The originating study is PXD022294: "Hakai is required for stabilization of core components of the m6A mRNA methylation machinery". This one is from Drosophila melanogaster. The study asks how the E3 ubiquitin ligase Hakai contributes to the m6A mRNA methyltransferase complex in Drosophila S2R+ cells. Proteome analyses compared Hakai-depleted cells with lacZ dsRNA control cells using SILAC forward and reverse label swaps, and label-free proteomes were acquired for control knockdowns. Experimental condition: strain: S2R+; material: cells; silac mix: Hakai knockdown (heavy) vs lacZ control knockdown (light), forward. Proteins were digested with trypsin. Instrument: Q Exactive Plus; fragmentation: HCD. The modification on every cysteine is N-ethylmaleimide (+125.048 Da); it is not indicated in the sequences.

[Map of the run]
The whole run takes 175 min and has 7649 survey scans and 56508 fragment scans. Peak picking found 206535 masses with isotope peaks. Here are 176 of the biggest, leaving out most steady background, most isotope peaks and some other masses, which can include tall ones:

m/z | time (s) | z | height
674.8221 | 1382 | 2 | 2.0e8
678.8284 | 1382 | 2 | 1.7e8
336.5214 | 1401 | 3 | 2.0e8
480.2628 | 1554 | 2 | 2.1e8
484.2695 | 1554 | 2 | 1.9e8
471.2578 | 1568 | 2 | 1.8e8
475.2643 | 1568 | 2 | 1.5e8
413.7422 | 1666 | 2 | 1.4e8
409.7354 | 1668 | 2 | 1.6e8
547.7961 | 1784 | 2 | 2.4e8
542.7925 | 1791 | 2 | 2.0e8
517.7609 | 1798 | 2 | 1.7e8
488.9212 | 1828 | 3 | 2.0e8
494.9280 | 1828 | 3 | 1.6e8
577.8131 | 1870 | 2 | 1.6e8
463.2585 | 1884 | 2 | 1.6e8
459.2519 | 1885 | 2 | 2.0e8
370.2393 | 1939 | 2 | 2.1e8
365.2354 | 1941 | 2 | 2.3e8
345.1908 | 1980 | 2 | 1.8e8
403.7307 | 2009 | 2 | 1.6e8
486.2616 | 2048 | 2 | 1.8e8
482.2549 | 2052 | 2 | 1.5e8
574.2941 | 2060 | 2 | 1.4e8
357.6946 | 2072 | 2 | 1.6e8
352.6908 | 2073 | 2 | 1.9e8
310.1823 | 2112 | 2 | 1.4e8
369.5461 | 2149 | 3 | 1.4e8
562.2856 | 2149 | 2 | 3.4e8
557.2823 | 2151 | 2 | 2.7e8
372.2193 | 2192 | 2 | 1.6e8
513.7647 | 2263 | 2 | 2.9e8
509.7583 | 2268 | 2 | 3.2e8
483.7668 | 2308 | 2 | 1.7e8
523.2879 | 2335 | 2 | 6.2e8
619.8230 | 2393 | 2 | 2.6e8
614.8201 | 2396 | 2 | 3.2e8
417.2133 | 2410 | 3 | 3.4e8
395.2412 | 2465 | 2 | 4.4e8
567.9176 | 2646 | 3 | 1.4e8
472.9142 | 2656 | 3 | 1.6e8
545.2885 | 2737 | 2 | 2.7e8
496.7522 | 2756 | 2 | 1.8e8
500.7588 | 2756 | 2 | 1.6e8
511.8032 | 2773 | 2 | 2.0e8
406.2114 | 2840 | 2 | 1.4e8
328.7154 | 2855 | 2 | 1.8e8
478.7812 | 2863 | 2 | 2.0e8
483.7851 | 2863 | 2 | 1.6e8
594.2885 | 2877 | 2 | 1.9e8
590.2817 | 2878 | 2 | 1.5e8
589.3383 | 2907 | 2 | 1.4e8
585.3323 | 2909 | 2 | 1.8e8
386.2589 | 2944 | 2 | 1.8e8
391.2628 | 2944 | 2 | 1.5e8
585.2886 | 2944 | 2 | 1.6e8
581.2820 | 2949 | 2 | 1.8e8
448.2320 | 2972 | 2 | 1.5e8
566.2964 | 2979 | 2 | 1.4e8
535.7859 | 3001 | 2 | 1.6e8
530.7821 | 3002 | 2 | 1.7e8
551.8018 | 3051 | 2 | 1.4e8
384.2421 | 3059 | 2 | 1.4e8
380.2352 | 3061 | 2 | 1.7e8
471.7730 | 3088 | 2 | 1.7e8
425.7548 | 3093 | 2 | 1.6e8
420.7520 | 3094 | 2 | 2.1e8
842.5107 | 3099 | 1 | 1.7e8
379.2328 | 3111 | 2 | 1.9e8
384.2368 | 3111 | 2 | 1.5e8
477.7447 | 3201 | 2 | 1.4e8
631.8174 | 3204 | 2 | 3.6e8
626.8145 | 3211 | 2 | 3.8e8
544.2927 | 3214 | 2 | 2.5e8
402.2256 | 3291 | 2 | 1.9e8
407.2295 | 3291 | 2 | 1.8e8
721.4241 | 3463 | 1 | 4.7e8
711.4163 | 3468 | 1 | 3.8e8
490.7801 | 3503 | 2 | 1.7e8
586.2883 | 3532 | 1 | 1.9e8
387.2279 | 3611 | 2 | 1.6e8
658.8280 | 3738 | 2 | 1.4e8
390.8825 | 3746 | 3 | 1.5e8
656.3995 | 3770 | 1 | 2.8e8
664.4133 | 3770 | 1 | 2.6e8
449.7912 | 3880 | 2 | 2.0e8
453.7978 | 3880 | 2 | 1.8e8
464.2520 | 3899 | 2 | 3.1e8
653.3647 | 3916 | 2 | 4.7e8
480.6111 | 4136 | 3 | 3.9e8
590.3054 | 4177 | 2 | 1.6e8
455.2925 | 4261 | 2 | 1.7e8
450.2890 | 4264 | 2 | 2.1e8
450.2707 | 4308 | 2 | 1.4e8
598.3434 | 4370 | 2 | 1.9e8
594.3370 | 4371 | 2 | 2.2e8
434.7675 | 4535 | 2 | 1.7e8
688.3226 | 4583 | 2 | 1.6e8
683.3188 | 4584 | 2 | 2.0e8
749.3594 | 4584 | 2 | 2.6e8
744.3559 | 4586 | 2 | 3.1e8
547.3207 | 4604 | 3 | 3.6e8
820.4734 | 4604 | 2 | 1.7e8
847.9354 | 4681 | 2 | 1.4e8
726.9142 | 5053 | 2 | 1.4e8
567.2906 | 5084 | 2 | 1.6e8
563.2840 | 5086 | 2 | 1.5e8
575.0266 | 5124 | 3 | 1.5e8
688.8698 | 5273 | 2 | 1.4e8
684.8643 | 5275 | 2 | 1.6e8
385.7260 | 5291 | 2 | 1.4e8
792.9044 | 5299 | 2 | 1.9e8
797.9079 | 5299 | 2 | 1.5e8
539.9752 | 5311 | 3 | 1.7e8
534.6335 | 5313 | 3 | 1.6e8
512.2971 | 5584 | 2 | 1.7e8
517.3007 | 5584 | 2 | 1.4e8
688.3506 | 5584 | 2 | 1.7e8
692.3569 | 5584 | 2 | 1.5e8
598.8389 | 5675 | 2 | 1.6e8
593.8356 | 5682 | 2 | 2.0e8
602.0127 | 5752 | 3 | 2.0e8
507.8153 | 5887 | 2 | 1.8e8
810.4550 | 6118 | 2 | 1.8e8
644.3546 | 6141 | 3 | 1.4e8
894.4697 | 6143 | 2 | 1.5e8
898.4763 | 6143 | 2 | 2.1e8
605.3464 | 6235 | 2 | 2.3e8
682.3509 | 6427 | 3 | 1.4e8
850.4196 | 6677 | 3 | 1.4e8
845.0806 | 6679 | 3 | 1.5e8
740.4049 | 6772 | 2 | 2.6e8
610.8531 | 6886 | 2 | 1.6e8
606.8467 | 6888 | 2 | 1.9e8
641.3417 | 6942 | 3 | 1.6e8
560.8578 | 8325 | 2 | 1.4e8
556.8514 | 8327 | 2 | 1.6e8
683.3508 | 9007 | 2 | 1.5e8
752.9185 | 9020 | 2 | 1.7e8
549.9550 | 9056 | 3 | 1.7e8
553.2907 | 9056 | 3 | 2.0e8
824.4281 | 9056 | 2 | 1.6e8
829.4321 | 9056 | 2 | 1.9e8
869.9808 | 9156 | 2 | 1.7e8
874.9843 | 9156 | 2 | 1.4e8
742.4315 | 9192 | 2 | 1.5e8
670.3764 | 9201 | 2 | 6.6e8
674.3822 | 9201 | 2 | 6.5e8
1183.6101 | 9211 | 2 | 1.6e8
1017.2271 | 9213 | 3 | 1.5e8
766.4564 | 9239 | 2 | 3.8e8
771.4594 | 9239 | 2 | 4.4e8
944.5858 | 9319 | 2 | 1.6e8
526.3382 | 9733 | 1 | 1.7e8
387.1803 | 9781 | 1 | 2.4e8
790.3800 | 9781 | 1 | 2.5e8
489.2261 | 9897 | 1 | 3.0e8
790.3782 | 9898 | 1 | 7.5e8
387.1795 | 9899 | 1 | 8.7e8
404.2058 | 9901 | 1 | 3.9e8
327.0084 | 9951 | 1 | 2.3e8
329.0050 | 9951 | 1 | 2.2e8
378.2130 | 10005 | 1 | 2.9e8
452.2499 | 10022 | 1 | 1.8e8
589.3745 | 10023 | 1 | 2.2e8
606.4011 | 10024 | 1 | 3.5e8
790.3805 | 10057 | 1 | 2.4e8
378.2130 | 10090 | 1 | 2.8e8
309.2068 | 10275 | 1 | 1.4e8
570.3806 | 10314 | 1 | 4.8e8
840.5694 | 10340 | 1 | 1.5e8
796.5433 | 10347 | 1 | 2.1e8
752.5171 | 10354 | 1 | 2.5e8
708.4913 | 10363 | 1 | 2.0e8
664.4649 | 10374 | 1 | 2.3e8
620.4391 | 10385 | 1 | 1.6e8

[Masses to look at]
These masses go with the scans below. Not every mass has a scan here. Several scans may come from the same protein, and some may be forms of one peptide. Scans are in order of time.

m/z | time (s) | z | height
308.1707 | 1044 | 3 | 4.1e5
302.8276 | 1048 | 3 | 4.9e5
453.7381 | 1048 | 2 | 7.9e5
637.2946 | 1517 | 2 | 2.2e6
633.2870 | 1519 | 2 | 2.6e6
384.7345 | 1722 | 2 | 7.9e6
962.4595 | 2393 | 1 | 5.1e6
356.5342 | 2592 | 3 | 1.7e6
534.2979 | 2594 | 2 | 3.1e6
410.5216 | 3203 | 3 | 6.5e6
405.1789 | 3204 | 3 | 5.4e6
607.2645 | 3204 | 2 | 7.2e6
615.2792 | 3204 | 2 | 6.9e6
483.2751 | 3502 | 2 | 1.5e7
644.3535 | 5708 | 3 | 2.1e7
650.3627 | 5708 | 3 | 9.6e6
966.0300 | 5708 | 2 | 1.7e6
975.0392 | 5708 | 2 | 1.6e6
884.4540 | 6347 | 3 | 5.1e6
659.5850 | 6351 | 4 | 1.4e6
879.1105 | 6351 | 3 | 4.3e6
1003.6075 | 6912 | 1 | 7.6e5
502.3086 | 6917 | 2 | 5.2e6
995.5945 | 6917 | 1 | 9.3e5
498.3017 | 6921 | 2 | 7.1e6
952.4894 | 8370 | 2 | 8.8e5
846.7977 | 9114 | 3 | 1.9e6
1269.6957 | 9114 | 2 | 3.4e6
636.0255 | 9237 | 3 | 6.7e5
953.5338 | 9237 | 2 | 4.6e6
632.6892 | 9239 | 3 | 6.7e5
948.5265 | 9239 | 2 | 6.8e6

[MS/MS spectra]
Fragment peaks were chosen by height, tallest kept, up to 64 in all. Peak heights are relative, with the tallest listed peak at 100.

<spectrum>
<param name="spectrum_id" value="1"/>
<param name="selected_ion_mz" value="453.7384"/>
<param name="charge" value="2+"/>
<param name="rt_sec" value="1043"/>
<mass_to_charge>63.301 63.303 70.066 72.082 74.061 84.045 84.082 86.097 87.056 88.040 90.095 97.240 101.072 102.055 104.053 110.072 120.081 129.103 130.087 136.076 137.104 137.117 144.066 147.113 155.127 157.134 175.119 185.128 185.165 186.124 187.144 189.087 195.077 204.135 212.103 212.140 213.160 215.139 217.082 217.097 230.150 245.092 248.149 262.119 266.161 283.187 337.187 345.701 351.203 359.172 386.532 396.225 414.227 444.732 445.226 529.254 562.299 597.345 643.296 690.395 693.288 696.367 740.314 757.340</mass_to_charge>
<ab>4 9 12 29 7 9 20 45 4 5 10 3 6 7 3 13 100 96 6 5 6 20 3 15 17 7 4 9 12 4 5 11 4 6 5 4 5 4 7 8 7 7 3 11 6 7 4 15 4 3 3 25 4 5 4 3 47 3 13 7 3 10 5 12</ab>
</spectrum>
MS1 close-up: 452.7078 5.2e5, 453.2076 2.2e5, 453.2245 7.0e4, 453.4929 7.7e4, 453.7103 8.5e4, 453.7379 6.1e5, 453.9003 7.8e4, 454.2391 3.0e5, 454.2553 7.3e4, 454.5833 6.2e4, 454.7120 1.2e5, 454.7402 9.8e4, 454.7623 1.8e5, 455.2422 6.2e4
Match: DTKPNFGK
ID confidence: 99%
Ions assigned: imm. P (70.07), imm. T (74.06), imm. K-NH3 (84.08), imm. N (87.06), a1 (88.04), imm. F (120.08), y1-H2O (129.10), y1-NH3 (130.09), y1 (147.11), y2-H2O (186.12), a2 (189.09), y2 (204.14), b2 (217.08), y6-NH3²⁺ (337.19), y6²⁺ (345.70), y3 (351.20), PNF internal (359.17), y7²⁺ (396.23), precursor-H2O²⁺ (444.73), precursor-NH3²⁺ (445.23), y5 (562.30), y6 (690.40)

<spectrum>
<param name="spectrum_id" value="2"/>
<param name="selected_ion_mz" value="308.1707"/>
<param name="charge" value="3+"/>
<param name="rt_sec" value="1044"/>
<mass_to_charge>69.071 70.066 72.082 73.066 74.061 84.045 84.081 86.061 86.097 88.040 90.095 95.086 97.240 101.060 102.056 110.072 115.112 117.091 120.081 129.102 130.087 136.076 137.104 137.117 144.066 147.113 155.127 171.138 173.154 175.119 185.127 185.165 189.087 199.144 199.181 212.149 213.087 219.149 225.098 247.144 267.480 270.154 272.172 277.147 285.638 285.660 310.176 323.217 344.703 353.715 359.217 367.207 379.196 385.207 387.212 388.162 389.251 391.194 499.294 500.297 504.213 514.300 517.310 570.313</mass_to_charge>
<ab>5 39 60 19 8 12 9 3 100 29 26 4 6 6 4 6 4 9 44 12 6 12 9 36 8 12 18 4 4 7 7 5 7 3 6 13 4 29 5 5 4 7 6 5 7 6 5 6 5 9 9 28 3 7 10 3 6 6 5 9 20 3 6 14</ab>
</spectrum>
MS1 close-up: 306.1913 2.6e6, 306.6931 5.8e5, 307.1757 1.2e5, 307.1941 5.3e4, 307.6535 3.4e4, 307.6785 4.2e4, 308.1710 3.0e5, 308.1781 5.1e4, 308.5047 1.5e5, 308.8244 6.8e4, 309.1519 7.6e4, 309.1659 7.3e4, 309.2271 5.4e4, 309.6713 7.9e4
Match: DTK[Label:13C(6)15N(2)]PNFGK[Label:13C(6)15N(2)]
ID confidence: 65%
Ions assigned: imm. P (70.07), imm. T (74.06), a1 (88.04), imm. F (120.08), y1-H2O (137.12), y1 (155.13), a2 (189.09), y2 (212.15), y5-NH3²⁺ (277.15), y5²⁺ (285.66), y6²⁺ (353.72), y3 (359.22), y5 (570.31)

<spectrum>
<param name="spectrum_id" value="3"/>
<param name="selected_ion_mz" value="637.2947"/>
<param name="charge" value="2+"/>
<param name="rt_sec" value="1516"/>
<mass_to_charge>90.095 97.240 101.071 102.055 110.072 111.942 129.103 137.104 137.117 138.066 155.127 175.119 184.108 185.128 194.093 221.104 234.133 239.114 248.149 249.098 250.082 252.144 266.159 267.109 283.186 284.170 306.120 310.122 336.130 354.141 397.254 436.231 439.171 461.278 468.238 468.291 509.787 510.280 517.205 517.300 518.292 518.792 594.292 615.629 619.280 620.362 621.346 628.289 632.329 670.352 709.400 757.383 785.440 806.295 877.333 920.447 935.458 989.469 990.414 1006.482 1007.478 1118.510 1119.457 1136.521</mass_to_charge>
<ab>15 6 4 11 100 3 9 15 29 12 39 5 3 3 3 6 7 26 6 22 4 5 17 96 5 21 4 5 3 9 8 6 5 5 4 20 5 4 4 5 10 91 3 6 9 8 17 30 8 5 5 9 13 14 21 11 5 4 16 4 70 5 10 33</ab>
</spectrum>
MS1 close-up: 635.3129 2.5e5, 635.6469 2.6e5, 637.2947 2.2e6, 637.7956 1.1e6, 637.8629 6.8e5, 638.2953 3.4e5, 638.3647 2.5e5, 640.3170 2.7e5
Match: HESYSSDALEK[Label:13C(6)15N(2)]
ID confidence: 99%
Ions assigned: imm. E (102.06), imm. H (110.07), y1-H2O (137.12), y1 (155.13), AL internal (185.13), a2 (239.11), b2-H2O (249.10), y2-H2O (266.16), b2 (267.11), y2 (284.17), b3-H2O (336.13), b3 (354.14), y3 (397.25), b8²⁺ (439.17), y4 (468.29), b4 (517.21), precursor-H2O²⁺ (628.29), y6 (670.35), y7 (757.38), b7 (806.30), b8 (877.33), y8 (920.45), y9-H2O (989.47), b9 (990.41), y9 (1007.48), y10-H2O (1118.51), b10 (1119.46), y10 (1136.52)

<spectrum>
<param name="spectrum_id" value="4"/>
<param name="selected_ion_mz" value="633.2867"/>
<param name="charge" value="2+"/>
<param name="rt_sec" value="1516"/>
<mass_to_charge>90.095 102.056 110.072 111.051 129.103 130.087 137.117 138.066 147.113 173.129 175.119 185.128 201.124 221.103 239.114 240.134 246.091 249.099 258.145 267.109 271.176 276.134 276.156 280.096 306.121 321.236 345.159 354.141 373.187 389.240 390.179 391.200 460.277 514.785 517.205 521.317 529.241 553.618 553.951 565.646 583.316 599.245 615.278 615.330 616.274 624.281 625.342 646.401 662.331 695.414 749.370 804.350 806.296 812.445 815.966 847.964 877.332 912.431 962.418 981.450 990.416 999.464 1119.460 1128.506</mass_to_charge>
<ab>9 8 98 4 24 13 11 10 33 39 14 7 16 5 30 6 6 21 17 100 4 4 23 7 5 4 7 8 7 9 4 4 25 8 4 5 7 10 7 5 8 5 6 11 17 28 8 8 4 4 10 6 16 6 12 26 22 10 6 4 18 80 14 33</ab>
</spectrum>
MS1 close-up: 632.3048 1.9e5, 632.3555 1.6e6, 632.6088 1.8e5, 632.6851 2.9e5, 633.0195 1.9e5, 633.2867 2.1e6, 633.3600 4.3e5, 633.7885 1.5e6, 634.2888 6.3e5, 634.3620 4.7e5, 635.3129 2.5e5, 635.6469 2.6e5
Relative to scan 3, this peptide measures about 8.02 Da lighter. The peaks in common include scan 3's b2, b3, b4, b7, b8, b9 and b10. Shifted by that mass: scan 3's y1 to 147.11, y2 to 276.16, y3 to 389.24, y4 to 460.28, y6 to 662.33.
Match: HESYSSDALEK
ID confidence: 99%
Ions assigned: imm. E (102.06), imm. H (110.07), y1-H2O (129.10), y1-NH3 (130.09), y1 (147.11), AL internal (185.13), a2 (239.11), b2-H2O (249.10), y2-H2O (258.15), b2 (267.11), y2 (276.16), b3 (354.14), y3 (389.24), y4 (460.28), b4 (517.21), precursor-H2O²⁺ (624.28), y6 (662.33), y7 (749.37), b7 (806.30), b8 (877.33), y8 (912.43), a9 (962.42), y9-H2O (981.45), b9 (990.42), y9 (999.46), b10 (1119.46), y10 (1128.51)

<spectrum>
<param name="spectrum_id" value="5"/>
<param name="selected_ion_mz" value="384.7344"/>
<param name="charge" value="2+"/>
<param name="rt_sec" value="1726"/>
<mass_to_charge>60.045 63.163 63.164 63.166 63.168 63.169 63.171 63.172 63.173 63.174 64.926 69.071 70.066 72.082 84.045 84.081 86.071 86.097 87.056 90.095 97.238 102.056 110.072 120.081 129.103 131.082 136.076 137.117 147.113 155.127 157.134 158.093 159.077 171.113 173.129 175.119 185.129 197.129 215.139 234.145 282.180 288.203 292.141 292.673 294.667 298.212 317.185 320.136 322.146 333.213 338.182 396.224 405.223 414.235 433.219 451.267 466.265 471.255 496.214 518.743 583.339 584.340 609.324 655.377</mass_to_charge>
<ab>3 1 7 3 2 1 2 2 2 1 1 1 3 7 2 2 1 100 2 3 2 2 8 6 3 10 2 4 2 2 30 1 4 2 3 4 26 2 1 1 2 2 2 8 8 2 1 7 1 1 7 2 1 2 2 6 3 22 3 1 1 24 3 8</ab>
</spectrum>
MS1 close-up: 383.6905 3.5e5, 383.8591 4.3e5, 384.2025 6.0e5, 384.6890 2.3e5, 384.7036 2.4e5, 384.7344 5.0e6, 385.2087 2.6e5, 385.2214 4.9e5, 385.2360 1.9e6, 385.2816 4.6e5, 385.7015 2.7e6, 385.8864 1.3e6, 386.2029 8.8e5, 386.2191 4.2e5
Match: LAIGQTR[Label:13C(6)15N(4)]
ID confidence: 98%
Ions assigned: imm. Q-NH3 (84.05), imm. L/I (86.10), a2 (157.13), IG internal (171.11), b2 (185.13), y5²⁺ (292.67), b3 (298.21), y3-H2O (396.22), y3 (414.24), b5-NH3 (466.27), y4 (471.26), b6 (584.34), y6 (655.38)

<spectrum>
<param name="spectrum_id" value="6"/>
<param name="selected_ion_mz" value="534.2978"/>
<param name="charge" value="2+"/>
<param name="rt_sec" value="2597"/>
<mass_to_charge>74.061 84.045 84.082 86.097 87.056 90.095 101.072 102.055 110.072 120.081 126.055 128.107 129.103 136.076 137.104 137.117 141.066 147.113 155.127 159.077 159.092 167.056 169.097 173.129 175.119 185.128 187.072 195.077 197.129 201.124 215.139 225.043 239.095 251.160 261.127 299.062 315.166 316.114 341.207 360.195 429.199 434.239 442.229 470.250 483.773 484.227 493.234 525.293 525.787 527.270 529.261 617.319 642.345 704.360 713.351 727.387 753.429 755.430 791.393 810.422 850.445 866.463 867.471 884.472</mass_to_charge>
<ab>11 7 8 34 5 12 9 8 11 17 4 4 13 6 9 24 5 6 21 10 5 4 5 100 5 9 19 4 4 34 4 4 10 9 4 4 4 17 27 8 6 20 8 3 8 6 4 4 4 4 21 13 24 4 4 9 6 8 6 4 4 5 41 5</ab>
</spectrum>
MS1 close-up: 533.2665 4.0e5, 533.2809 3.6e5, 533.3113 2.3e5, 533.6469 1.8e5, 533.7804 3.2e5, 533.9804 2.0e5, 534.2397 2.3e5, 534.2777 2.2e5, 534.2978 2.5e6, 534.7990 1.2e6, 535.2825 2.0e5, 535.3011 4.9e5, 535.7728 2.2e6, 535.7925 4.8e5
Match: TVNK[Label:13C(6)15N(2)]FEWK[Label:13C(6)15N(2)]
ID confidence: 99%
Ions assigned: a1 (74.06), imm. E-H2O (84.05), imm. N (87.06), imm. E (102.06), imm. F (120.08), y1-H2O (137.12), y1 (155.13), imm. W (159.09), a2 (173.13), b2 (201.12), NK[Label:13C(6)15N(2)] internal (251.16), b3 (315.17), y2 (341.21), y6²⁺ (434.24), y3 (470.25), y7²⁺ (483.77), precursor-H2O²⁺ (525.29), precursor-NH3²⁺ (525.79), NK[Label:13C(6)15N(2)]FE internal (527.27), y4 (617.32), b6 (727.39), y5 (753.43), y6-NH3 (850.45), y6 (867.47)

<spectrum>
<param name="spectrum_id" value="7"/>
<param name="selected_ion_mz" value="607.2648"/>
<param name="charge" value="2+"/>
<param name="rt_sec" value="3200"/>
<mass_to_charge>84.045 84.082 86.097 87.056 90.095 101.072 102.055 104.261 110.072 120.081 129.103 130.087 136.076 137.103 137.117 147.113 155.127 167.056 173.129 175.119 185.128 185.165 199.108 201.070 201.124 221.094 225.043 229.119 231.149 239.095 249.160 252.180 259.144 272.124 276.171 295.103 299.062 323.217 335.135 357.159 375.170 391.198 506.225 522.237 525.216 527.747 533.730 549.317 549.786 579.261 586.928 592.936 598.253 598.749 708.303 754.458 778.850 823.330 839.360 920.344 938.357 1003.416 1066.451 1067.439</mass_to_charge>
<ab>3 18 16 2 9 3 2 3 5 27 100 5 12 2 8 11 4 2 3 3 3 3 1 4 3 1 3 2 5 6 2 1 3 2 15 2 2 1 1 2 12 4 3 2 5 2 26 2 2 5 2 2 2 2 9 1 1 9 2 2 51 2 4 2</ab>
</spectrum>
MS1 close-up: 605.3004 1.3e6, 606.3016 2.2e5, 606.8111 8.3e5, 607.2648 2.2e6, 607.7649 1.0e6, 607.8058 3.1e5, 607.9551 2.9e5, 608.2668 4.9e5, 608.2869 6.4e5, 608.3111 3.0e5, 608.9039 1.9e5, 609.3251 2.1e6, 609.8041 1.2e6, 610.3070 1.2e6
Match: FKDDEGFCK
ID confidence: 99%
Ions assigned: imm. E-H2O (84.05), imm. K-NH3 (84.08), imm. E (102.06), imm. F (120.08), y1-H2O (129.10), y1-NH3 (130.09), y1 (147.11), b2-NH3 (259.14), b2 (276.17), y2-H2O (357.16), y2 (375.17), b3 (391.20), b4 (506.23), y3 (522.24), y8²⁺ (533.73), y4 (579.26), precursor-H2O²⁺ (598.25), precursor-NH3²⁺ (598.75), y5 (708.30), y6 (823.33), b7 (839.36), y7-H2O (920.34), y7 (938.36), y8 (1066.45)

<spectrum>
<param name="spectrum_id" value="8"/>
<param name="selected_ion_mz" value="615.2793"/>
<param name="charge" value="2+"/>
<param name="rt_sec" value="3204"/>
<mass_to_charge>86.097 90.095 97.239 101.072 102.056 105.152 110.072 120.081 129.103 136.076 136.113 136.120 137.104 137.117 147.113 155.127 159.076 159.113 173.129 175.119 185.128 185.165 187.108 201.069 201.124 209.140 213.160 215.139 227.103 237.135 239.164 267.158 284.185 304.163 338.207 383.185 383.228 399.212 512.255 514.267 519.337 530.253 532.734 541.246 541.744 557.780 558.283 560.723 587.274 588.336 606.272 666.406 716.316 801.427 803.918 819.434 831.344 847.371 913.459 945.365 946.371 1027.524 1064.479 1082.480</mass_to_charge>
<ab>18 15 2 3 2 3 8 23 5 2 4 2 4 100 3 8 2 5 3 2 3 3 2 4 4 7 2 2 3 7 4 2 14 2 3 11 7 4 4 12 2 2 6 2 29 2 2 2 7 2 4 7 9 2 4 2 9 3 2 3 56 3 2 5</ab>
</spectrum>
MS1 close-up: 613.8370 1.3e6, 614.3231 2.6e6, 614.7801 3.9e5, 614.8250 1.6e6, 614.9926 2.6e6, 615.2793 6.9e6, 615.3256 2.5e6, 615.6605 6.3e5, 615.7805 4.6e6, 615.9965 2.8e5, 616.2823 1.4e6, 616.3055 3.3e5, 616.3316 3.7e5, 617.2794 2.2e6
Match: FK[Label:13C(6)15N(2)]DDEGFCK[Label:13C(6)15N(2)]
ID confidence: 99%
Ions assigned: imm. E (102.06), imm. F (120.08), y1-H2O (137.12), y1 (155.13), b2-NH3 (267.16), b2 (284.19), y2 (383.19), b3 (399.21), y3 (530.25), y8-H2O²⁺ (532.73), y8²⁺ (541.74), y4 (587.27), precursor-H2O²⁺ (606.27), y5 (716.32), y6 (831.34), b7 (847.37), y7 (946.37), y8-H2O (1064.48), y8 (1082.48)

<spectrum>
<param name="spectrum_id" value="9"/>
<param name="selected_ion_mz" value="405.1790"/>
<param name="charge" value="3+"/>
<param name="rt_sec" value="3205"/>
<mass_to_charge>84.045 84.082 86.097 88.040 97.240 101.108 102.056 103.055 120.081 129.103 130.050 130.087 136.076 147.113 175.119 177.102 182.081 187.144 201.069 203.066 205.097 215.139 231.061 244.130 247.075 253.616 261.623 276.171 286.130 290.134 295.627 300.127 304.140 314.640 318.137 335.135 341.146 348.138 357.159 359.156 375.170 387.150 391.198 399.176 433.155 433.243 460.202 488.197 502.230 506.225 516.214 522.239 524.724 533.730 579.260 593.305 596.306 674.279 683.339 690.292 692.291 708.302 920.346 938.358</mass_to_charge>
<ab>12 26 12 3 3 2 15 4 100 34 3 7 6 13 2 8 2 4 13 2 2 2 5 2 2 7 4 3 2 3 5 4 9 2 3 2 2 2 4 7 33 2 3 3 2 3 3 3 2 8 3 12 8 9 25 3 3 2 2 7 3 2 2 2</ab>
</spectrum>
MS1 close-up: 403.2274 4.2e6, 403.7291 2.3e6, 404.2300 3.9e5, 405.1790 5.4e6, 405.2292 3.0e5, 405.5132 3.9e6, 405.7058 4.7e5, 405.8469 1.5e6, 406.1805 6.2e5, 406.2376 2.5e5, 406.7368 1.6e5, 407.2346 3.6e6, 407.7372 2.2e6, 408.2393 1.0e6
Same neutral mass as scan 7, in a different charge state and at about the same time. Recurring here: that scan's b4, y1, y2, y3, y4, y5, y7 and y8²⁺.
Match: FKDDEGFCK
ID confidence: 99%
Ions assigned: imm. E-H2O (84.05), imm. K-NH3 (84.08), imm. D (88.04), imm. K (101.11), imm. E (102.06), imm. F (120.08), y1-H2O (129.10), y1-NH3 (130.09), y1 (147.11), GF-CO internal (177.10), DD-CO internal (203.07), GF internal (205.10), DD internal (231.06), KD internal (244.13), b4²⁺ (253.62), y3²⁺ (261.62), b2 (276.17), y4²⁺ (290.13), b5²⁺ (318.14), y2-H2O (357.16), KDD internal (359.16), y2 (375.17), b3 (391.20), precursor-H2O³⁺ (399.18), GFC internal (433.16), KDDE internal (488.20), b4 (506.23), y3 (522.24), y8-H2O²⁺ (524.72), y8²⁺ (533.73), y4 (579.26), b6-H2O (674.28), y5-H2O (690.29), b6 (692.29), y5 (708.30), y7-H2O (920.35), y7 (938.36)

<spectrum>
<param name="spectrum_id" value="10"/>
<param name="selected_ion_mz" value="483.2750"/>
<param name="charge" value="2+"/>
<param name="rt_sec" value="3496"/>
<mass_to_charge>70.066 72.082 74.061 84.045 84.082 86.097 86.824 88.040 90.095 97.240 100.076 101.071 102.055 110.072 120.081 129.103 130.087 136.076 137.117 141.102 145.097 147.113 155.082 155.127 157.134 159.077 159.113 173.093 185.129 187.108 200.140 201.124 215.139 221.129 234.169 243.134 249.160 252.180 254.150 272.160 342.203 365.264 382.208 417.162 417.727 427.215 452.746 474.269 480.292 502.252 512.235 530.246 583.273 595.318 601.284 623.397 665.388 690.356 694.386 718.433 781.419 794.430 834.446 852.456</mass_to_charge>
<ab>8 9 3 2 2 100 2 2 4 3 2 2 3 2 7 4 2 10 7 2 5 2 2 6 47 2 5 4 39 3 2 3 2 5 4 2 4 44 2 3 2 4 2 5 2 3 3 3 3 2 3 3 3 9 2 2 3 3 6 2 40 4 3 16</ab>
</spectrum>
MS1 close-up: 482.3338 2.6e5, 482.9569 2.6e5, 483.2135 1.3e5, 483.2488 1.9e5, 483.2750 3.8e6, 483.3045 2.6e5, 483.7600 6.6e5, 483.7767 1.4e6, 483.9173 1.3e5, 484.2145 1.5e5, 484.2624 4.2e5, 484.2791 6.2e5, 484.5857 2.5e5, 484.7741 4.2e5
Match: LASVDDIPK[Label:13C(6)15N(2)]
ID confidence: 99%
Ions assigned: imm. P (70.07), imm. V (72.08), imm. L/I (86.10), imm. D (88.04), y1-H2O (137.12), y1 (155.13), a2 (157.13), AS internal (159.08), SV-CO internal (159.11), b2 (185.13), SV internal (187.11), y2-H2O (234.17), y2 (252.18), b3-H2O (254.15), b3 (272.16), y3 (365.26), y7-H2O²⁺ (382.21), SVDD internal (417.16), y8-H2O²⁺ (417.73), precursor-H2O²⁺ (474.27), y4 (480.29), b6-H2O (583.27), y5 (595.32), b6 (601.28), y6 (694.39), y7 (781.42), y8-H2O (834.45), y8 (852.46)

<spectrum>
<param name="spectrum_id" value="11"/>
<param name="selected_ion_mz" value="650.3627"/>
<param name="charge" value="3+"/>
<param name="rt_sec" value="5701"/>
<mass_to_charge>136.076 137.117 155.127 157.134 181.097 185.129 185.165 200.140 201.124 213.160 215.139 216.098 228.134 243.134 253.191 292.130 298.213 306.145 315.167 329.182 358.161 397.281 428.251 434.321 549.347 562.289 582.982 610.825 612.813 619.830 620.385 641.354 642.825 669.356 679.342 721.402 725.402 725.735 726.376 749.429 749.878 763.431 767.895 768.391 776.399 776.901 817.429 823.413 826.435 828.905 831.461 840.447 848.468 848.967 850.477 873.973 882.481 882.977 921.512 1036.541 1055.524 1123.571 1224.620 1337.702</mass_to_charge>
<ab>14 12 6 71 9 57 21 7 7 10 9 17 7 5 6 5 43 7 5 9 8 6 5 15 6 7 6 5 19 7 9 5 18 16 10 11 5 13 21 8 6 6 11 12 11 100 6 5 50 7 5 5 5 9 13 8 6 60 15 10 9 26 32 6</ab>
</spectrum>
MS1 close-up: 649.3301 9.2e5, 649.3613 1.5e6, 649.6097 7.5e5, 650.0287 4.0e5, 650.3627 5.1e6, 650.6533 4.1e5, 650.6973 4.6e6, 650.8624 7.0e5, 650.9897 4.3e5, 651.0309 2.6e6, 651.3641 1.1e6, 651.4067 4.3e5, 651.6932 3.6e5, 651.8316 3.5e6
Match: AILVTNLTSDATEADLR[Label:13C(6)15N(4)]K[Label:13C(6)15N(2)]
ID confidence: 99%
Ions assigned: y1-H2O (137.12), y1 (155.13), a2 (157.13), b2 (185.13), LV-CO internal (185.17), NL-CO internal (200.14), VT internal (201.12), LV internal (213.16), LT internal (215.14), TN internal (216.10), NL internal (228.13), b3 (298.21), VTN internal (315.17), TNL internal (329.18), b4 (397.28), LVTN internal (428.25), y3 (434.32), y4 (549.35), y10²⁺ (562.29), y11²⁺ (612.81), y5 (620.39), y12²⁺ (669.36), y13²⁺ (726.38), y6 (749.43), y14-H2O²⁺ (767.90), y14-NH3²⁺ (768.39), y14²⁺ (776.90), y15-H2O²⁺ (817.43), y15²⁺ (826.44), y7 (850.48), y16-H2O²⁺ (873.97), y16²⁺ (882.98), y8 (921.51), y9 (1036.54), y10 (1123.57), y11 (1224.62), y12 (1337.70)

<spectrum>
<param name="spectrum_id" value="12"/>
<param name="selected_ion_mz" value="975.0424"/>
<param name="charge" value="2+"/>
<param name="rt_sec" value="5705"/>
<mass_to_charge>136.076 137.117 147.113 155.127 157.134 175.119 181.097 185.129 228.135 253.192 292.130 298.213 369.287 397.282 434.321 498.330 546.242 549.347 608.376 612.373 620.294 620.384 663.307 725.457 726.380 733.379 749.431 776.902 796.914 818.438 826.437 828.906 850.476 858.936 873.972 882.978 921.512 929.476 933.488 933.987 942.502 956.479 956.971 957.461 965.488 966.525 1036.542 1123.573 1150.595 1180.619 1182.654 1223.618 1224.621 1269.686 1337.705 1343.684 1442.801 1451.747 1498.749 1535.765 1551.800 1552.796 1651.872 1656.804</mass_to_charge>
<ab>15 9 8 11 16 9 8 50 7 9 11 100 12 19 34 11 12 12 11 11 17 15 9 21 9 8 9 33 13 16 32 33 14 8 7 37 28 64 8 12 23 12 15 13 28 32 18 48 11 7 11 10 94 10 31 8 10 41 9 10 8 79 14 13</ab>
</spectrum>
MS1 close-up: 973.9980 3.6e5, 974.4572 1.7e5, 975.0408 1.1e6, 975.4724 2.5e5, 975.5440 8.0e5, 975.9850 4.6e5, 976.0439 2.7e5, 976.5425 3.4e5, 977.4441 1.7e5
The same neutral mass as scan 11, at another charge and at about the same time. Recurring here: that scan's y9, y10, y11, y12, y13²⁺, y14²⁺, y15²⁺ and y16²⁺.
Match: AILVTNLTSDATEADLR[Label:13C(6)15N(4)]K[Label:13C(6)15N(2)]
ID confidence: 99%
Ions assigned: y1-H2O (137.12), y1 (155.13), a2 (157.13), b2 (185.13), NL internal (228.14), b3 (298.21), a4 (369.29), b4 (397.28), y3 (434.32), b5 (498.33), y4 (549.35), b6 (612.37), y5 (620.38), b7 (725.46), y13²⁺ (726.38), y6 (749.43), y14²⁺ (776.90), y15²⁺ (826.44), y7 (850.48), y16-H2O²⁺ (873.97), y16²⁺ (882.98), y8 (921.51), precursor-NH3²⁺ (966.53), y9 (1036.54), y10 (1123.57), y11 (1224.62), y12 (1337.71), y13 (1451.75), y14-NH3 (1535.77), y14 (1552.80), y15 (1651.87)

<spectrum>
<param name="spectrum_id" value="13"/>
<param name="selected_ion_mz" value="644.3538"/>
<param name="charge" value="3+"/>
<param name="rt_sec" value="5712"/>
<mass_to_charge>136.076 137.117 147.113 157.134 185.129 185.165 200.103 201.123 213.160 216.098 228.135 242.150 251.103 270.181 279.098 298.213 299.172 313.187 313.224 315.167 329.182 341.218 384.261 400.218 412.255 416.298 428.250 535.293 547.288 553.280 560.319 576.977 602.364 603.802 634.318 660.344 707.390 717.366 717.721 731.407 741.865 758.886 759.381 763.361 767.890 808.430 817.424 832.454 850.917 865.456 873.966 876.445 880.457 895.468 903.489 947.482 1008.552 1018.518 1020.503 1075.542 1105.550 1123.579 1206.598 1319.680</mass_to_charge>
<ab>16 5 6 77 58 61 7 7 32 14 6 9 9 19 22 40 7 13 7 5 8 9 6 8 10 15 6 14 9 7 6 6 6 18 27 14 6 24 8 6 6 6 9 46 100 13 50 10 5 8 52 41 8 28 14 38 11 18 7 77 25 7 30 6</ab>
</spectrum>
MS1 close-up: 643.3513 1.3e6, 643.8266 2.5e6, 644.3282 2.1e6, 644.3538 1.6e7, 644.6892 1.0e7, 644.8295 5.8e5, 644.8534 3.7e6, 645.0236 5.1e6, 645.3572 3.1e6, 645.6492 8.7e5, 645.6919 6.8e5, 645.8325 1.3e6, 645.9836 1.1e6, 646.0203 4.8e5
Against scan 11, the neutral mass is about 18.03 Da lighter. Shared peaks include that scan's b2 and b3. Moved by the same mass: that scan's y3 to 416.30, y5 to 602.36, y6 to 731.41, y7 to 832.45, y8 to 903.49.
Match: AILVTNLTSDATEADLRK
ID confidence: 99%
Ions assigned: y1 (147.11), a2 (157.13), b2 (185.13), LV-CO internal (185.17), VT internal (201.12), LV internal (213.16), TN internal (216.10), NL internal (228.14), b3 (298.21), VTN internal (315.17), TNL internal (329.18), y3 (416.30), LVTN internal (428.25), y10²⁺ (553.28), y5 (602.36), y11²⁺ (603.80), y12²⁺ (660.34), y13²⁺ (717.37), y6 (731.41), y14-H2O²⁺ (758.89), y14-NH3²⁺ (759.38), y14²⁺ (767.89), y15²⁺ (817.42), y7 (832.45), y16-NH3²⁺ (865.46), y16²⁺ (873.97), y8 (903.49), y9 (1018.52), y10 (1105.55), y11 (1206.60), y12 (1319.68)

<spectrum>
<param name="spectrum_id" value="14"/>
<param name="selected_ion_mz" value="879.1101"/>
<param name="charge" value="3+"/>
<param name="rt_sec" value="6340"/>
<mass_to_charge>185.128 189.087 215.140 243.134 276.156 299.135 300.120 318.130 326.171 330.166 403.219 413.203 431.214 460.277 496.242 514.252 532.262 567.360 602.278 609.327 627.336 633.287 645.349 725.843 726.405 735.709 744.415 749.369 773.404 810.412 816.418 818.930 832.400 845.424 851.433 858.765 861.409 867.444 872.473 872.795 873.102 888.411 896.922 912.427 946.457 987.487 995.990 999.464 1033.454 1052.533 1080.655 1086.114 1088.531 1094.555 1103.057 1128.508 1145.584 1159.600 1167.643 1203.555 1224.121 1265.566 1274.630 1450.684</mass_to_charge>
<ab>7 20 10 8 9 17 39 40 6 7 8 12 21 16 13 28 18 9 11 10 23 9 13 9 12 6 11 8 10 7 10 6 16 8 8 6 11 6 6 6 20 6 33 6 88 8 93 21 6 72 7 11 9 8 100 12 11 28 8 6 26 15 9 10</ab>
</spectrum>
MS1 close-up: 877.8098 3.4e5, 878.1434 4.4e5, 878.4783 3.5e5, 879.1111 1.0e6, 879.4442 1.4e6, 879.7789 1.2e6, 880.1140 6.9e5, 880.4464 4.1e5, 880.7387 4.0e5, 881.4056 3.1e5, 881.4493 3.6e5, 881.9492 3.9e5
Against scan 4, this peptide measures about 1369.75 Da heavier. The peaks in common include that scan's y2, y4, y7, y8, y9 and y10.
Match: TSELTLVVENVGKHESYSSDALEK
ID confidence: 99%
Ions assigned: AL internal (185.13), b2 (189.09), LT internal (215.14), EL internal (243.13), y2 (276.16), b3-H2O (300.12), b3 (318.13), SEL internal (330.17), a4 (403.22), b4-H2O (413.20), b4 (431.21), y4 (460.28), b5-H2O (514.25), b5 (532.26), b6-H2O (627.34), y11²⁺ (633.29), b6 (645.35), y13²⁺ (725.84), b7-H2O (726.41), b7 (744.42), y7 (749.37), y21³⁺ (773.40), b15-NH3²⁺ (810.41), y22³⁺ (816.42), b15²⁺ (818.93), y15²⁺ (832.40), y23³⁺ (845.42), precursor-H2O³⁺ (873.10), y16-NH3²⁺ (888.41), y16²⁺ (896.92), y8 (912.43), y17²⁺ (946.46), b18²⁺ (987.49), y18²⁺ (995.99), y9 (999.46), y19²⁺ (1052.53), b20²⁺ (1088.53), y20²⁺ (1103.06), y10 (1128.51), y21²⁺ (1159.60), y22²⁺ (1224.12), y11 (1265.57), y13 (1450.68)

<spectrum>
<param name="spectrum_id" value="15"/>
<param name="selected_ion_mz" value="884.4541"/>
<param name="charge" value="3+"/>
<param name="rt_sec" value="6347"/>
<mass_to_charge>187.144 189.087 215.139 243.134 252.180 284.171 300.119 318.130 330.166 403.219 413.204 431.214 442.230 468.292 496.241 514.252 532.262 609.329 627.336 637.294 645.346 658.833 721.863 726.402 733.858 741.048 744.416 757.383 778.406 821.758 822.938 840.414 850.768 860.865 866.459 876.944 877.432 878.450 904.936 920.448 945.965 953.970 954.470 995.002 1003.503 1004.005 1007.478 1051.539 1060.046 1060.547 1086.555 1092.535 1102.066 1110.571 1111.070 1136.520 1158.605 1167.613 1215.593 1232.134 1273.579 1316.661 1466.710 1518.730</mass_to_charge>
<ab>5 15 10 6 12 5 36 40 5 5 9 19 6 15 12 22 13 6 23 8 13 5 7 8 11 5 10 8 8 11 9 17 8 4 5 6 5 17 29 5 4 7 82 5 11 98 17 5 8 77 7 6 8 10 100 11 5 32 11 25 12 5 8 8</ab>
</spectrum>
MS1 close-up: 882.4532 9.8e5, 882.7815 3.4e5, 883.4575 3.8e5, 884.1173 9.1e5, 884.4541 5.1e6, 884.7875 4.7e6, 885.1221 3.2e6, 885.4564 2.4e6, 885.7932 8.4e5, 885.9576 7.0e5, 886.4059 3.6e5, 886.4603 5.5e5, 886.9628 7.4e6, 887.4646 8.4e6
Compared with scan 14, the neutral mass is about 16.03 Da heavier. Shared peaks include that scan's b2, b3, b4, b5, b6 and b7. Moved by the same mass, divided by the ion's charge: scan 14's y13 to 1466.71, y13²⁺ to 733.86, y15²⁺ to 840.41, y16²⁺ to 904.94, y17²⁺ to 954.47.
Match: TSELTLVVENVGK[Label:13C(6)15N(2)]HESYSSDALEK[Label:13C(6)15N(2)]
ID confidence: 99%
Ions assigned: LT-CO internal (187.14), b2 (189.09), LT internal (215.14), EL internal (243.13), y2 (284.17), b3-H2O (300.12), b3 (318.13), SEL internal (330.17), a4 (403.22), b4-H2O (413.20), b4 (431.21), VVEN internal (442.23), y4 (468.29), b5-H2O (514.25), b5 (532.26), b6-H2O (627.34), y11²⁺ (637.29), b6 (645.35), b7-H2O (726.40), y13²⁺ (733.86), b7 (744.42), y7 (757.38), y22³⁺ (821.76), b15²⁺ (822.94), y15²⁺ (840.41), y23³⁺ (850.77), b16²⁺ (866.46), precursor-H2O³⁺ (878.45), y16²⁺ (904.94), y8 (920.45), y17-NH3²⁺ (945.97), y17²⁺ (954.47), y18-H2O²⁺ (995.00), y18²⁺ (1004.01), y9 (1007.48), y19-H2O²⁺ (1051.54), y19²⁺ (1060.55), b20²⁺ (1092.54), y20-H2O²⁺ (1102.07), y20²⁺ (1111.07), y10 (1136.52), y21-H2O²⁺ (1158.61), y21²⁺ (1167.61), y22²⁺ (1232.13), y11 (1273.58), y13 (1466.71)

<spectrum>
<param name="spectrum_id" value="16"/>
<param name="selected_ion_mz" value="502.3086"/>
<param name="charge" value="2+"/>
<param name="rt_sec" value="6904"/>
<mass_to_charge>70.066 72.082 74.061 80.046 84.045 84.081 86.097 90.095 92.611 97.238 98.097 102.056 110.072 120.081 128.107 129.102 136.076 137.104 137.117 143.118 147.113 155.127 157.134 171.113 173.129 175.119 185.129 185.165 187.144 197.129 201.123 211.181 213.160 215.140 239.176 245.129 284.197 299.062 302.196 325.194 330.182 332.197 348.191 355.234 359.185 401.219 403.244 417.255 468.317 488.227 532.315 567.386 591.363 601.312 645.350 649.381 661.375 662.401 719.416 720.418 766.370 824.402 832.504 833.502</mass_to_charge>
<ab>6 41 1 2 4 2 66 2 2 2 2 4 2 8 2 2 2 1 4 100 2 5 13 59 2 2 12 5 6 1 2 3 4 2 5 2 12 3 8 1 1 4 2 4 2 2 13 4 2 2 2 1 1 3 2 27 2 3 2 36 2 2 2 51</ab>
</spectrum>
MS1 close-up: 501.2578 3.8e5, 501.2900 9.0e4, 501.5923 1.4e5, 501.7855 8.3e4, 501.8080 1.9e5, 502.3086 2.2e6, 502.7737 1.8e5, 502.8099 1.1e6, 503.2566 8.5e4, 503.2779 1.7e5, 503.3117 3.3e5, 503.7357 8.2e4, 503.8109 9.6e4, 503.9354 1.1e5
Match: AVLAFVTFK[Label:13C(6)15N(2)]
ID confidence: 99%
Ions assigned: imm. V (72.08), imm. T (74.06), imm. L/I (86.10), imm. F (120.08), y1-H2O (137.12), a2 (143.12), y1 (155.13), LA-CO internal (157.13), b2 (171.11), VT-CO internal (173.13), LA internal (185.13), VL-CO internal (185.17), VT internal (201.12), VL internal (213.16), b3 (284.20), y2 (302.20), y5²⁺ (325.19), FVT-H2O internal (330.18), LAF internal (332.20), FVT internal (348.19), b4 (355.23), y3 (403.24), y7²⁺ (417.26), y5 (649.38), y6 (720.42), y7 (833.50)

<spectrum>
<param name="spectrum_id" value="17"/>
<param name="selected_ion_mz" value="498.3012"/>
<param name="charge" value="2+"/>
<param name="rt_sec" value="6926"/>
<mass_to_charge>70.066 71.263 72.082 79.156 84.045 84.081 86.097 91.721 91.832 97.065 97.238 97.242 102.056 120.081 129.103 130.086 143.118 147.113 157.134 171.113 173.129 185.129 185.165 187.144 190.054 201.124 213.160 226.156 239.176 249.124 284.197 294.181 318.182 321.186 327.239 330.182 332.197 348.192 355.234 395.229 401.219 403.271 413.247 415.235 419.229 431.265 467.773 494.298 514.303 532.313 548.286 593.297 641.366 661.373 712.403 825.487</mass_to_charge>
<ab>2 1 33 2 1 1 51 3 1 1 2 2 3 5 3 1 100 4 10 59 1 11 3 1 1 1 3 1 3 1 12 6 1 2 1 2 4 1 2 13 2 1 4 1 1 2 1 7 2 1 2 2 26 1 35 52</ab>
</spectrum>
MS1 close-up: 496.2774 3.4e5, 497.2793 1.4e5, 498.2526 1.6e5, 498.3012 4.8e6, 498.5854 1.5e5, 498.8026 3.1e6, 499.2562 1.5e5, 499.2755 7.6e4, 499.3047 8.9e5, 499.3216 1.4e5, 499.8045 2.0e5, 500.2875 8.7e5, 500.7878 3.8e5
Compared with scan 16, this peptide measures about 8.01 Da lighter. Recurring here: scan 16's b2, b3 and b4. Shifted by that mass, divided by the ion's charge: that scan's y1 to 147.11, y2 to 294.18, y3 to 395.23, y5 to 641.37, y5²⁺ to 321.19.
Match: AVLAFVTFK
ID confidence: 99%
Ions assigned: imm. V (72.08), imm. K-NH3 (84.08), imm. L/I (86.10), imm. F (120.08), y1-H2O (129.10), y1-NH3 (130.09), a2 (143.12), y1 (147.11), LA-CO internal (157.13), b2 (171.11), VT-CO internal (173.13), LA internal (185.13), VL-CO internal (185.17), VT internal (201.12), VL internal (213.16), TF internal (249.12), b3 (284.20), y2 (294.18), AFV internal (318.18), y5²⁺ (321.19), a4 (327.24), LAF internal (332.20), y6-NH3²⁺ (348.19), b4 (355.23), y3 (395.23), y7²⁺ (413.25), AFVT internal (419.23), VLAF internal (431.27), y4 (494.30), y5 (641.37), y6 (712.40), y7 (825.49)

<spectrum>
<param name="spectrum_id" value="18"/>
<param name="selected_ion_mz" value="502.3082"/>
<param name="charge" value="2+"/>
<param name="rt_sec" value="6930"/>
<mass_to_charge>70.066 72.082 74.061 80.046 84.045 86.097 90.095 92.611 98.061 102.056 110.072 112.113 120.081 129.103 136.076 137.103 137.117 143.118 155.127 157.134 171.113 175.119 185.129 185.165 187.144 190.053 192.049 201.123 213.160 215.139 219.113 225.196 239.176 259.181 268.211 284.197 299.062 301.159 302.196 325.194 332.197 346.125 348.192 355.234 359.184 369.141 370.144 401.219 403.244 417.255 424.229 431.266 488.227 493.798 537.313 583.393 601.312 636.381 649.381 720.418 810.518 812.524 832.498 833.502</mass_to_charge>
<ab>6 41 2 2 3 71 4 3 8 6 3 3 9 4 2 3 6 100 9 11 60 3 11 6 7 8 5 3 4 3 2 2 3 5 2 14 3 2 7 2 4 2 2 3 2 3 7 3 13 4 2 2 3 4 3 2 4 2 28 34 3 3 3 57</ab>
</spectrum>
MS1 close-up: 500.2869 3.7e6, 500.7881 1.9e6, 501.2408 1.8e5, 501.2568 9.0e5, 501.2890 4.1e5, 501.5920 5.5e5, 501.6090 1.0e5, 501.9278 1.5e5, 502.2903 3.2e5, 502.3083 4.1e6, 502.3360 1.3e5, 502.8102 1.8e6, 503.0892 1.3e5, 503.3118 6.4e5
The same precursor as scan 16 and at about the same time. Recurring here: that scan's y1, y2, y3, y5, y5²⁺, y6, y7 and y7²⁺.
Match: AVLAFVTFK[Label:13C(6)15N(2)]
ID confidence: 99%
Ions assigned: imm. V (72.08), imm. T (74.06), imm. L/I (86.10), imm. F (120.08), y1-H2O (137.12), a2 (143.12), y1 (155.13), LA-CO internal (157.13), b2 (171.11), LA internal (185.13), VL-CO internal (185.17), VT internal (201.12), VL internal (213.16), AF internal (219.11), b3 (284.20), y2 (302.20), y5²⁺ (325.19), LAF internal (332.20), FVT internal (348.19), b4 (355.23), y3 (403.24), y7²⁺ (417.26), VLAF internal (431.27), precursor-NH3²⁺ (493.80), y5 (649.38), y6 (720.42), y7 (833.50)

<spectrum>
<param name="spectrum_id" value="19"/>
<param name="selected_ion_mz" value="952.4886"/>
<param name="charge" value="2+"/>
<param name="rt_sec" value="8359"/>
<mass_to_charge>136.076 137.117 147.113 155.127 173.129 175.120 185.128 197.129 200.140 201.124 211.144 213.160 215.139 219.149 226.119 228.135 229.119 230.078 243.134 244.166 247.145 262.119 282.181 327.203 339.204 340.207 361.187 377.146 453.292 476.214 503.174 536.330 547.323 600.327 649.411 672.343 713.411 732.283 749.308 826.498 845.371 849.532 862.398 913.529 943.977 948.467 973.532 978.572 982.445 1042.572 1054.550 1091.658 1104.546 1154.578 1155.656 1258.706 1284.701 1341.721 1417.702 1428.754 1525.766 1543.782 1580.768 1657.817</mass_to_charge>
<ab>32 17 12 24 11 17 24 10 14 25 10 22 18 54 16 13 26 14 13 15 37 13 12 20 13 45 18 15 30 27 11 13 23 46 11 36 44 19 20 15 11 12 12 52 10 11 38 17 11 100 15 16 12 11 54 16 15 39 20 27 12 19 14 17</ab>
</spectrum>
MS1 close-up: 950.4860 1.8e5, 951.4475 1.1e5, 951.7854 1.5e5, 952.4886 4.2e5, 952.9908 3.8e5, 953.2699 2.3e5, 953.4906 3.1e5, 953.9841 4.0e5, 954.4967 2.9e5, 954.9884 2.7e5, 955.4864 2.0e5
Match: VFNDSGEIESIIM[Oxidation]LGQK[Label:13C(6)15N(2)]
ID confidence: 99%
Ions assigned: y1-H2O (137.12), y1 (155.13), SI-CO internal (173.13), SI internal (201.12), EI-CO internal (215.14), a2 (219.15), ND internal (230.08), EI internal (243.13), b2 (247.15), FN internal (262.12), y3 (340.21), b3 (361.19), FND internal (377.15), y4 (453.29), b4 (476.21), y5-CH4SO (536.33), y5 (600.33), y6-CH4SO (649.41), y6 (713.41), b7-NH3 (732.28), b7 (749.31), y7 (826.50), b8-NH3 (845.37), y8-CH4SO (849.53), b8 (862.40), y8 (913.53), precursor-NH3²⁺ (943.98), y9-CH4SO (978.57), y9 (1042.57), y10-CH4SO (1091.66), y10 (1155.66), y11 (1284.70), y12 (1341.72), y13 (1428.75), y14-H2O (1525.77), y14 (1543.78), y15 (1657.82)

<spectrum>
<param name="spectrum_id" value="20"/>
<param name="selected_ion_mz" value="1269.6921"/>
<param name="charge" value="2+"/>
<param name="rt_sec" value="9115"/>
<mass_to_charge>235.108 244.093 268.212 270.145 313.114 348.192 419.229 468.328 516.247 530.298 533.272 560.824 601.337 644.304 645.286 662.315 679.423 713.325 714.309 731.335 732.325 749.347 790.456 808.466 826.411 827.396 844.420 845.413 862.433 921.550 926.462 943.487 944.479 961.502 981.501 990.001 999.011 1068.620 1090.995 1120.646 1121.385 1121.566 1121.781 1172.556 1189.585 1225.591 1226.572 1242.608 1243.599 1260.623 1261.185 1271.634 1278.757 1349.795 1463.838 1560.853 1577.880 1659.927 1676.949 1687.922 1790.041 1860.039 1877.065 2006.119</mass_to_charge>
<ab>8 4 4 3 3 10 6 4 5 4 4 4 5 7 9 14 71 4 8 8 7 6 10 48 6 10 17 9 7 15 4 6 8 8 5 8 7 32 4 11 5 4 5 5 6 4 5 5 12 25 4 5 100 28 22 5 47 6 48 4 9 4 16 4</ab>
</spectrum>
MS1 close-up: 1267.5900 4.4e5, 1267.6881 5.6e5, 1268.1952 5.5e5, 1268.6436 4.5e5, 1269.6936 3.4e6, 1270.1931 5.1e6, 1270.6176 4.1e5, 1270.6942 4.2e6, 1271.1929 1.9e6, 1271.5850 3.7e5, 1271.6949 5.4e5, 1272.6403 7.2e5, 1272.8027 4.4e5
Match: SFLANESIVNNAPIFIEPNSLLK[Label:13C(6)15N(2)]
ID confidence: 99%
Ions assigned: b2 (235.11), NE internal (244.09), y2 (268.21), b3 (348.19), b4 (419.23), y4 (468.33), b5-NH3 (516.25), b5 (533.27), b6-H2O (644.30), b6-NH3 (645.29), b6 (662.32), y6 (679.42), b7-H2O (731.34), b7-NH3 (732.33), b7 (749.35), y7-H2O (790.46), y7 (808.47), b8-H2O (844.42), b8-NH3 (845.41), b8 (862.43), y8 (921.55), b9-H2O (943.49), b9-NH3 (944.48), b9 (961.50), y9 (1068.62), b11-NH3 (1172.56), b11 (1189.59), b12-H2O (1242.61), b12-NH3 (1243.60), b12 (1260.62), precursor-NH3²⁺ (1261.19), y11 (1278.76), y12 (1349.80), y13 (1463.84), y14-NH3 (1560.85), y14 (1577.88), y15-NH3 (1659.93), y15 (1676.95), y16 (1790.04), y17-NH3 (1860.04), y17 (1877.07), y18 (2006.12)

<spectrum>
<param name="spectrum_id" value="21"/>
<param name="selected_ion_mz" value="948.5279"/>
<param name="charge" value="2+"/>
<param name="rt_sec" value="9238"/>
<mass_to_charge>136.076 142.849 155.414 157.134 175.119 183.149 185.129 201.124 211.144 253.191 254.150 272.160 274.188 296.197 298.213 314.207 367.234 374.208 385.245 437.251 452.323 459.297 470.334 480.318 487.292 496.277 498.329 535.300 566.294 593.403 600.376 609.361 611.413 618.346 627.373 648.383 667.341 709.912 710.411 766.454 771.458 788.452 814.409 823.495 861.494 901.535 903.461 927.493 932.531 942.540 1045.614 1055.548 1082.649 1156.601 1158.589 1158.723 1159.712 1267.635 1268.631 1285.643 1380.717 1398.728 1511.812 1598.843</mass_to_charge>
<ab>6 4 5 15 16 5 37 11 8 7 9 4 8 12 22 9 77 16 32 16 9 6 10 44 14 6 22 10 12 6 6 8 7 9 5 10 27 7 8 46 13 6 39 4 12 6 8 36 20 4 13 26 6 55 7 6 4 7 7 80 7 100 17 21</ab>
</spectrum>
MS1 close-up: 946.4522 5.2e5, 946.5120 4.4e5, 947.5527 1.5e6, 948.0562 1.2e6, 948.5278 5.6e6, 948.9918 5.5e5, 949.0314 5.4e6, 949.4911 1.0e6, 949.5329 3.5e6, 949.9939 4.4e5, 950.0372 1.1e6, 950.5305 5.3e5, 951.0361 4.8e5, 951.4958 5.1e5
Match: ALLSIIETQLFTEYVR
ID confidence: 99%
Ions assigned: imm. Y (136.08), a2 (157.13), y1 (175.12), b2 (185.13), LS internal (201.12), y2 (274.19), LLS-H2O internal (296.20), b3 (298.21), LLS internal (314.21), b4-H2O (367.23), b4 (385.25), y3 (437.25), a5 (470.33), b5-H2O (480.32), b5 (498.33), y4 (566.29), b6-H2O (593.40), b6 (611.41), y5 (667.34), y6 (814.41), b8-H2O (823.50), y7 (927.49), y8 (1055.55), b10 (1082.65), y9 (1156.60), y10-H2O (1267.64), y10-H2O+i (1268.63), y10 (1285.64), y11-H2O (1380.72), y11 (1398.73), y12 (1511.81), y13 (1598.84)

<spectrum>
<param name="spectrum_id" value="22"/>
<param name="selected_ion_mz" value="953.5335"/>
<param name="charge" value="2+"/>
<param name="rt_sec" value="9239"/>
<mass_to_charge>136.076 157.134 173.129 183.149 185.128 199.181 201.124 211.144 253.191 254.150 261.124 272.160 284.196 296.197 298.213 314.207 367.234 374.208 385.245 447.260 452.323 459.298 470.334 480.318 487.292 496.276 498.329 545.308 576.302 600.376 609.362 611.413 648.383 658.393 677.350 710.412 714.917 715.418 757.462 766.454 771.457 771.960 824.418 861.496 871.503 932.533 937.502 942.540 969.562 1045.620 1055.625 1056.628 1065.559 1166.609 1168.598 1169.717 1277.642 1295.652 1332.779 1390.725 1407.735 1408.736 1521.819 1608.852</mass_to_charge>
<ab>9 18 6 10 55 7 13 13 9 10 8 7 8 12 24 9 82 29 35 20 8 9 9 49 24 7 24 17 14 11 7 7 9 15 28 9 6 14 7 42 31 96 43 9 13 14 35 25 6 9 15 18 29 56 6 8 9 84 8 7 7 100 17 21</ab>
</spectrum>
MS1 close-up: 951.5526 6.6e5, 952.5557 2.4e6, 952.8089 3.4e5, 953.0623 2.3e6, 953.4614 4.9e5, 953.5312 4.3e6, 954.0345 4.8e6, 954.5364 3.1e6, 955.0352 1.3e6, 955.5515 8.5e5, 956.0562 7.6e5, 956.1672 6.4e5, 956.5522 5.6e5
Relative to scan 21, this peptide measures about 10.01 Da heavier. The peaks in common include scan 21's b2, b3, b4, b5 and b6. Shifted by that mass: that scan's y2 to 284.20, y3 to 447.26, y4 to 576.30, y5 to 677.35, y6 to 824.42.
Match: ALLSIIETQLFTEYVR[Label:13C(6)15N(4)]
ID confidence: 99%
Ions assigned: imm. Y (136.08), a2 (157.13), LS-CO internal (173.13), b2 (185.13), LS internal (201.12), y2 (284.20), LLS-H2O internal (296.20), b3 (298.21), LLS internal (314.21), b4-H2O (367.23), b4 (385.25), y3 (447.26), a5 (470.33), b5-H2O (480.32), b5 (498.33), y4 (576.30), b6 (611.41), y5 (677.35), y6 (824.42), y7 (937.50), b9 (969.56), y8 (1065.56), y9 (1166.61), y10-H2O (1277.64), y10 (1295.65), y11-H2O (1390.73), y11 (1408.74), y12 (1521.82), y13 (1608.85)

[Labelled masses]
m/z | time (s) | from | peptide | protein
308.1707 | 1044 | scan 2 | DTK[Label:13C(6)15N(2)]PNFGK[Label:13C(6)15N(2)] (uncertain) | mod, if the peptide is right
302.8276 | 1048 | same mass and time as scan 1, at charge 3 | DTKPNFGK | mod
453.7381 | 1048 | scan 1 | DTKPNFGK | mod
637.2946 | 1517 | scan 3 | HESYSSDALEK[Label:13C(6)15N(2)] | mod
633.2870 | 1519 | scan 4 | HESYSSDALEK | mod
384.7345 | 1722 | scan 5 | LAIGQTR[Label:13C(6)15N(4)] | mod
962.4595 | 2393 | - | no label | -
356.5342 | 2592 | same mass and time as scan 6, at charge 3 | TVNK[Label:13C(6)15N(2)]FEWK[Label:13C(6)15N(2)] | mod
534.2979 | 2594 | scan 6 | TVNK[Label:13C(6)15N(2)]FEWK[Label:13C(6)15N(2)] | mod
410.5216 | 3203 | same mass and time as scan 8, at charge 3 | FK[Label:13C(6)15N(2)]DDEGFCK[Label:13C(6)15N(2)] | mod
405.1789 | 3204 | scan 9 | FKDDEGFCK | mod
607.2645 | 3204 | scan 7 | FKDDEGFCK | mod
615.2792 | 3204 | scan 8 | FK[Label:13C(6)15N(2)]DDEGFCK[Label:13C(6)15N(2)] | mod
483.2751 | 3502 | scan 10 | LASVDDIPK[Label:13C(6)15N(2)] | mod
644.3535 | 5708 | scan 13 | AILVTNLTSDATEADLRK | mod
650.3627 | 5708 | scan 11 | AILVTNLTSDATEADLR[Label:13C(6)15N(4)]K[Label:13C(6)15N(2)] | mod
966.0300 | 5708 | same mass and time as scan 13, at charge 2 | AILVTNLTSDATEADLRK | mod
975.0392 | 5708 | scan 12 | AILVTNLTSDATEADLR[Label:13C(6)15N(4)]K[Label:13C(6)15N(2)] | mod
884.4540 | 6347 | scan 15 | TSELTLVVENVGK[Label:13C(6)15N(2)]HESYSSDALEK[Label:13C(6)15N(2)] | mod
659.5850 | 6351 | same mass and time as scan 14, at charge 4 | TSELTLVVENVGKHESYSSDALEK | mod
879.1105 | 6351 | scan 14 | TSELTLVVENVGKHESYSSDALEK | mod
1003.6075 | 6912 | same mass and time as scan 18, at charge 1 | AVLAFVTFK[Label:13C(6)15N(2)] | mod
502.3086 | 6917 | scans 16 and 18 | AVLAFVTFK[Label:13C(6)15N(2)] | mod
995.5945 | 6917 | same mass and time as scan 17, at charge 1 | AVLAFVTFK | mod
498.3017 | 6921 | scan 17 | AVLAFVTFK | mod
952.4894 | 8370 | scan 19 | VFNDSGEIESIIM[Oxidation]LGQK[Label:13C(6)15N(2)] | mod
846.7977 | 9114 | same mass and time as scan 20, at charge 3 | SFLANESIVNNAPIFIEPNSLLK[Label:13C(6)15N(2)] | mod
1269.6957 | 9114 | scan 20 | SFLANESIVNNAPIFIEPNSLLK[Label:13C(6)15N(2)] | mod
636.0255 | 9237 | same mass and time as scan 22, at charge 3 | ALLSIIETQLFTEYVR[Label:13C(6)15N(4)] | Nsun2
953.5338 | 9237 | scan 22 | ALLSIIETQLFTEYVR[Label:13C(6)15N(4)] | Nsun2
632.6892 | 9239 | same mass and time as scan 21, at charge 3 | ALLSIIETQLFTEYVR | Nsun2
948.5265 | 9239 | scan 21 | ALLSIIETQLFTEYVR | Nsun2

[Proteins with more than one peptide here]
- Scans 1, 3, 4, 5, 6, 7, 8, 9, 10, 11, 12, 13, 14, 15, 16, 17, 18, 19 and 20: 11 peptides of DNA-binding protein modulo (mod, P13469). These scans cover residues 302-310, 337-360, 378-386, 402-409, 421-455, 460-491, 499-505 and 513-520 of its 542 residues. Scan 2 may belong here too.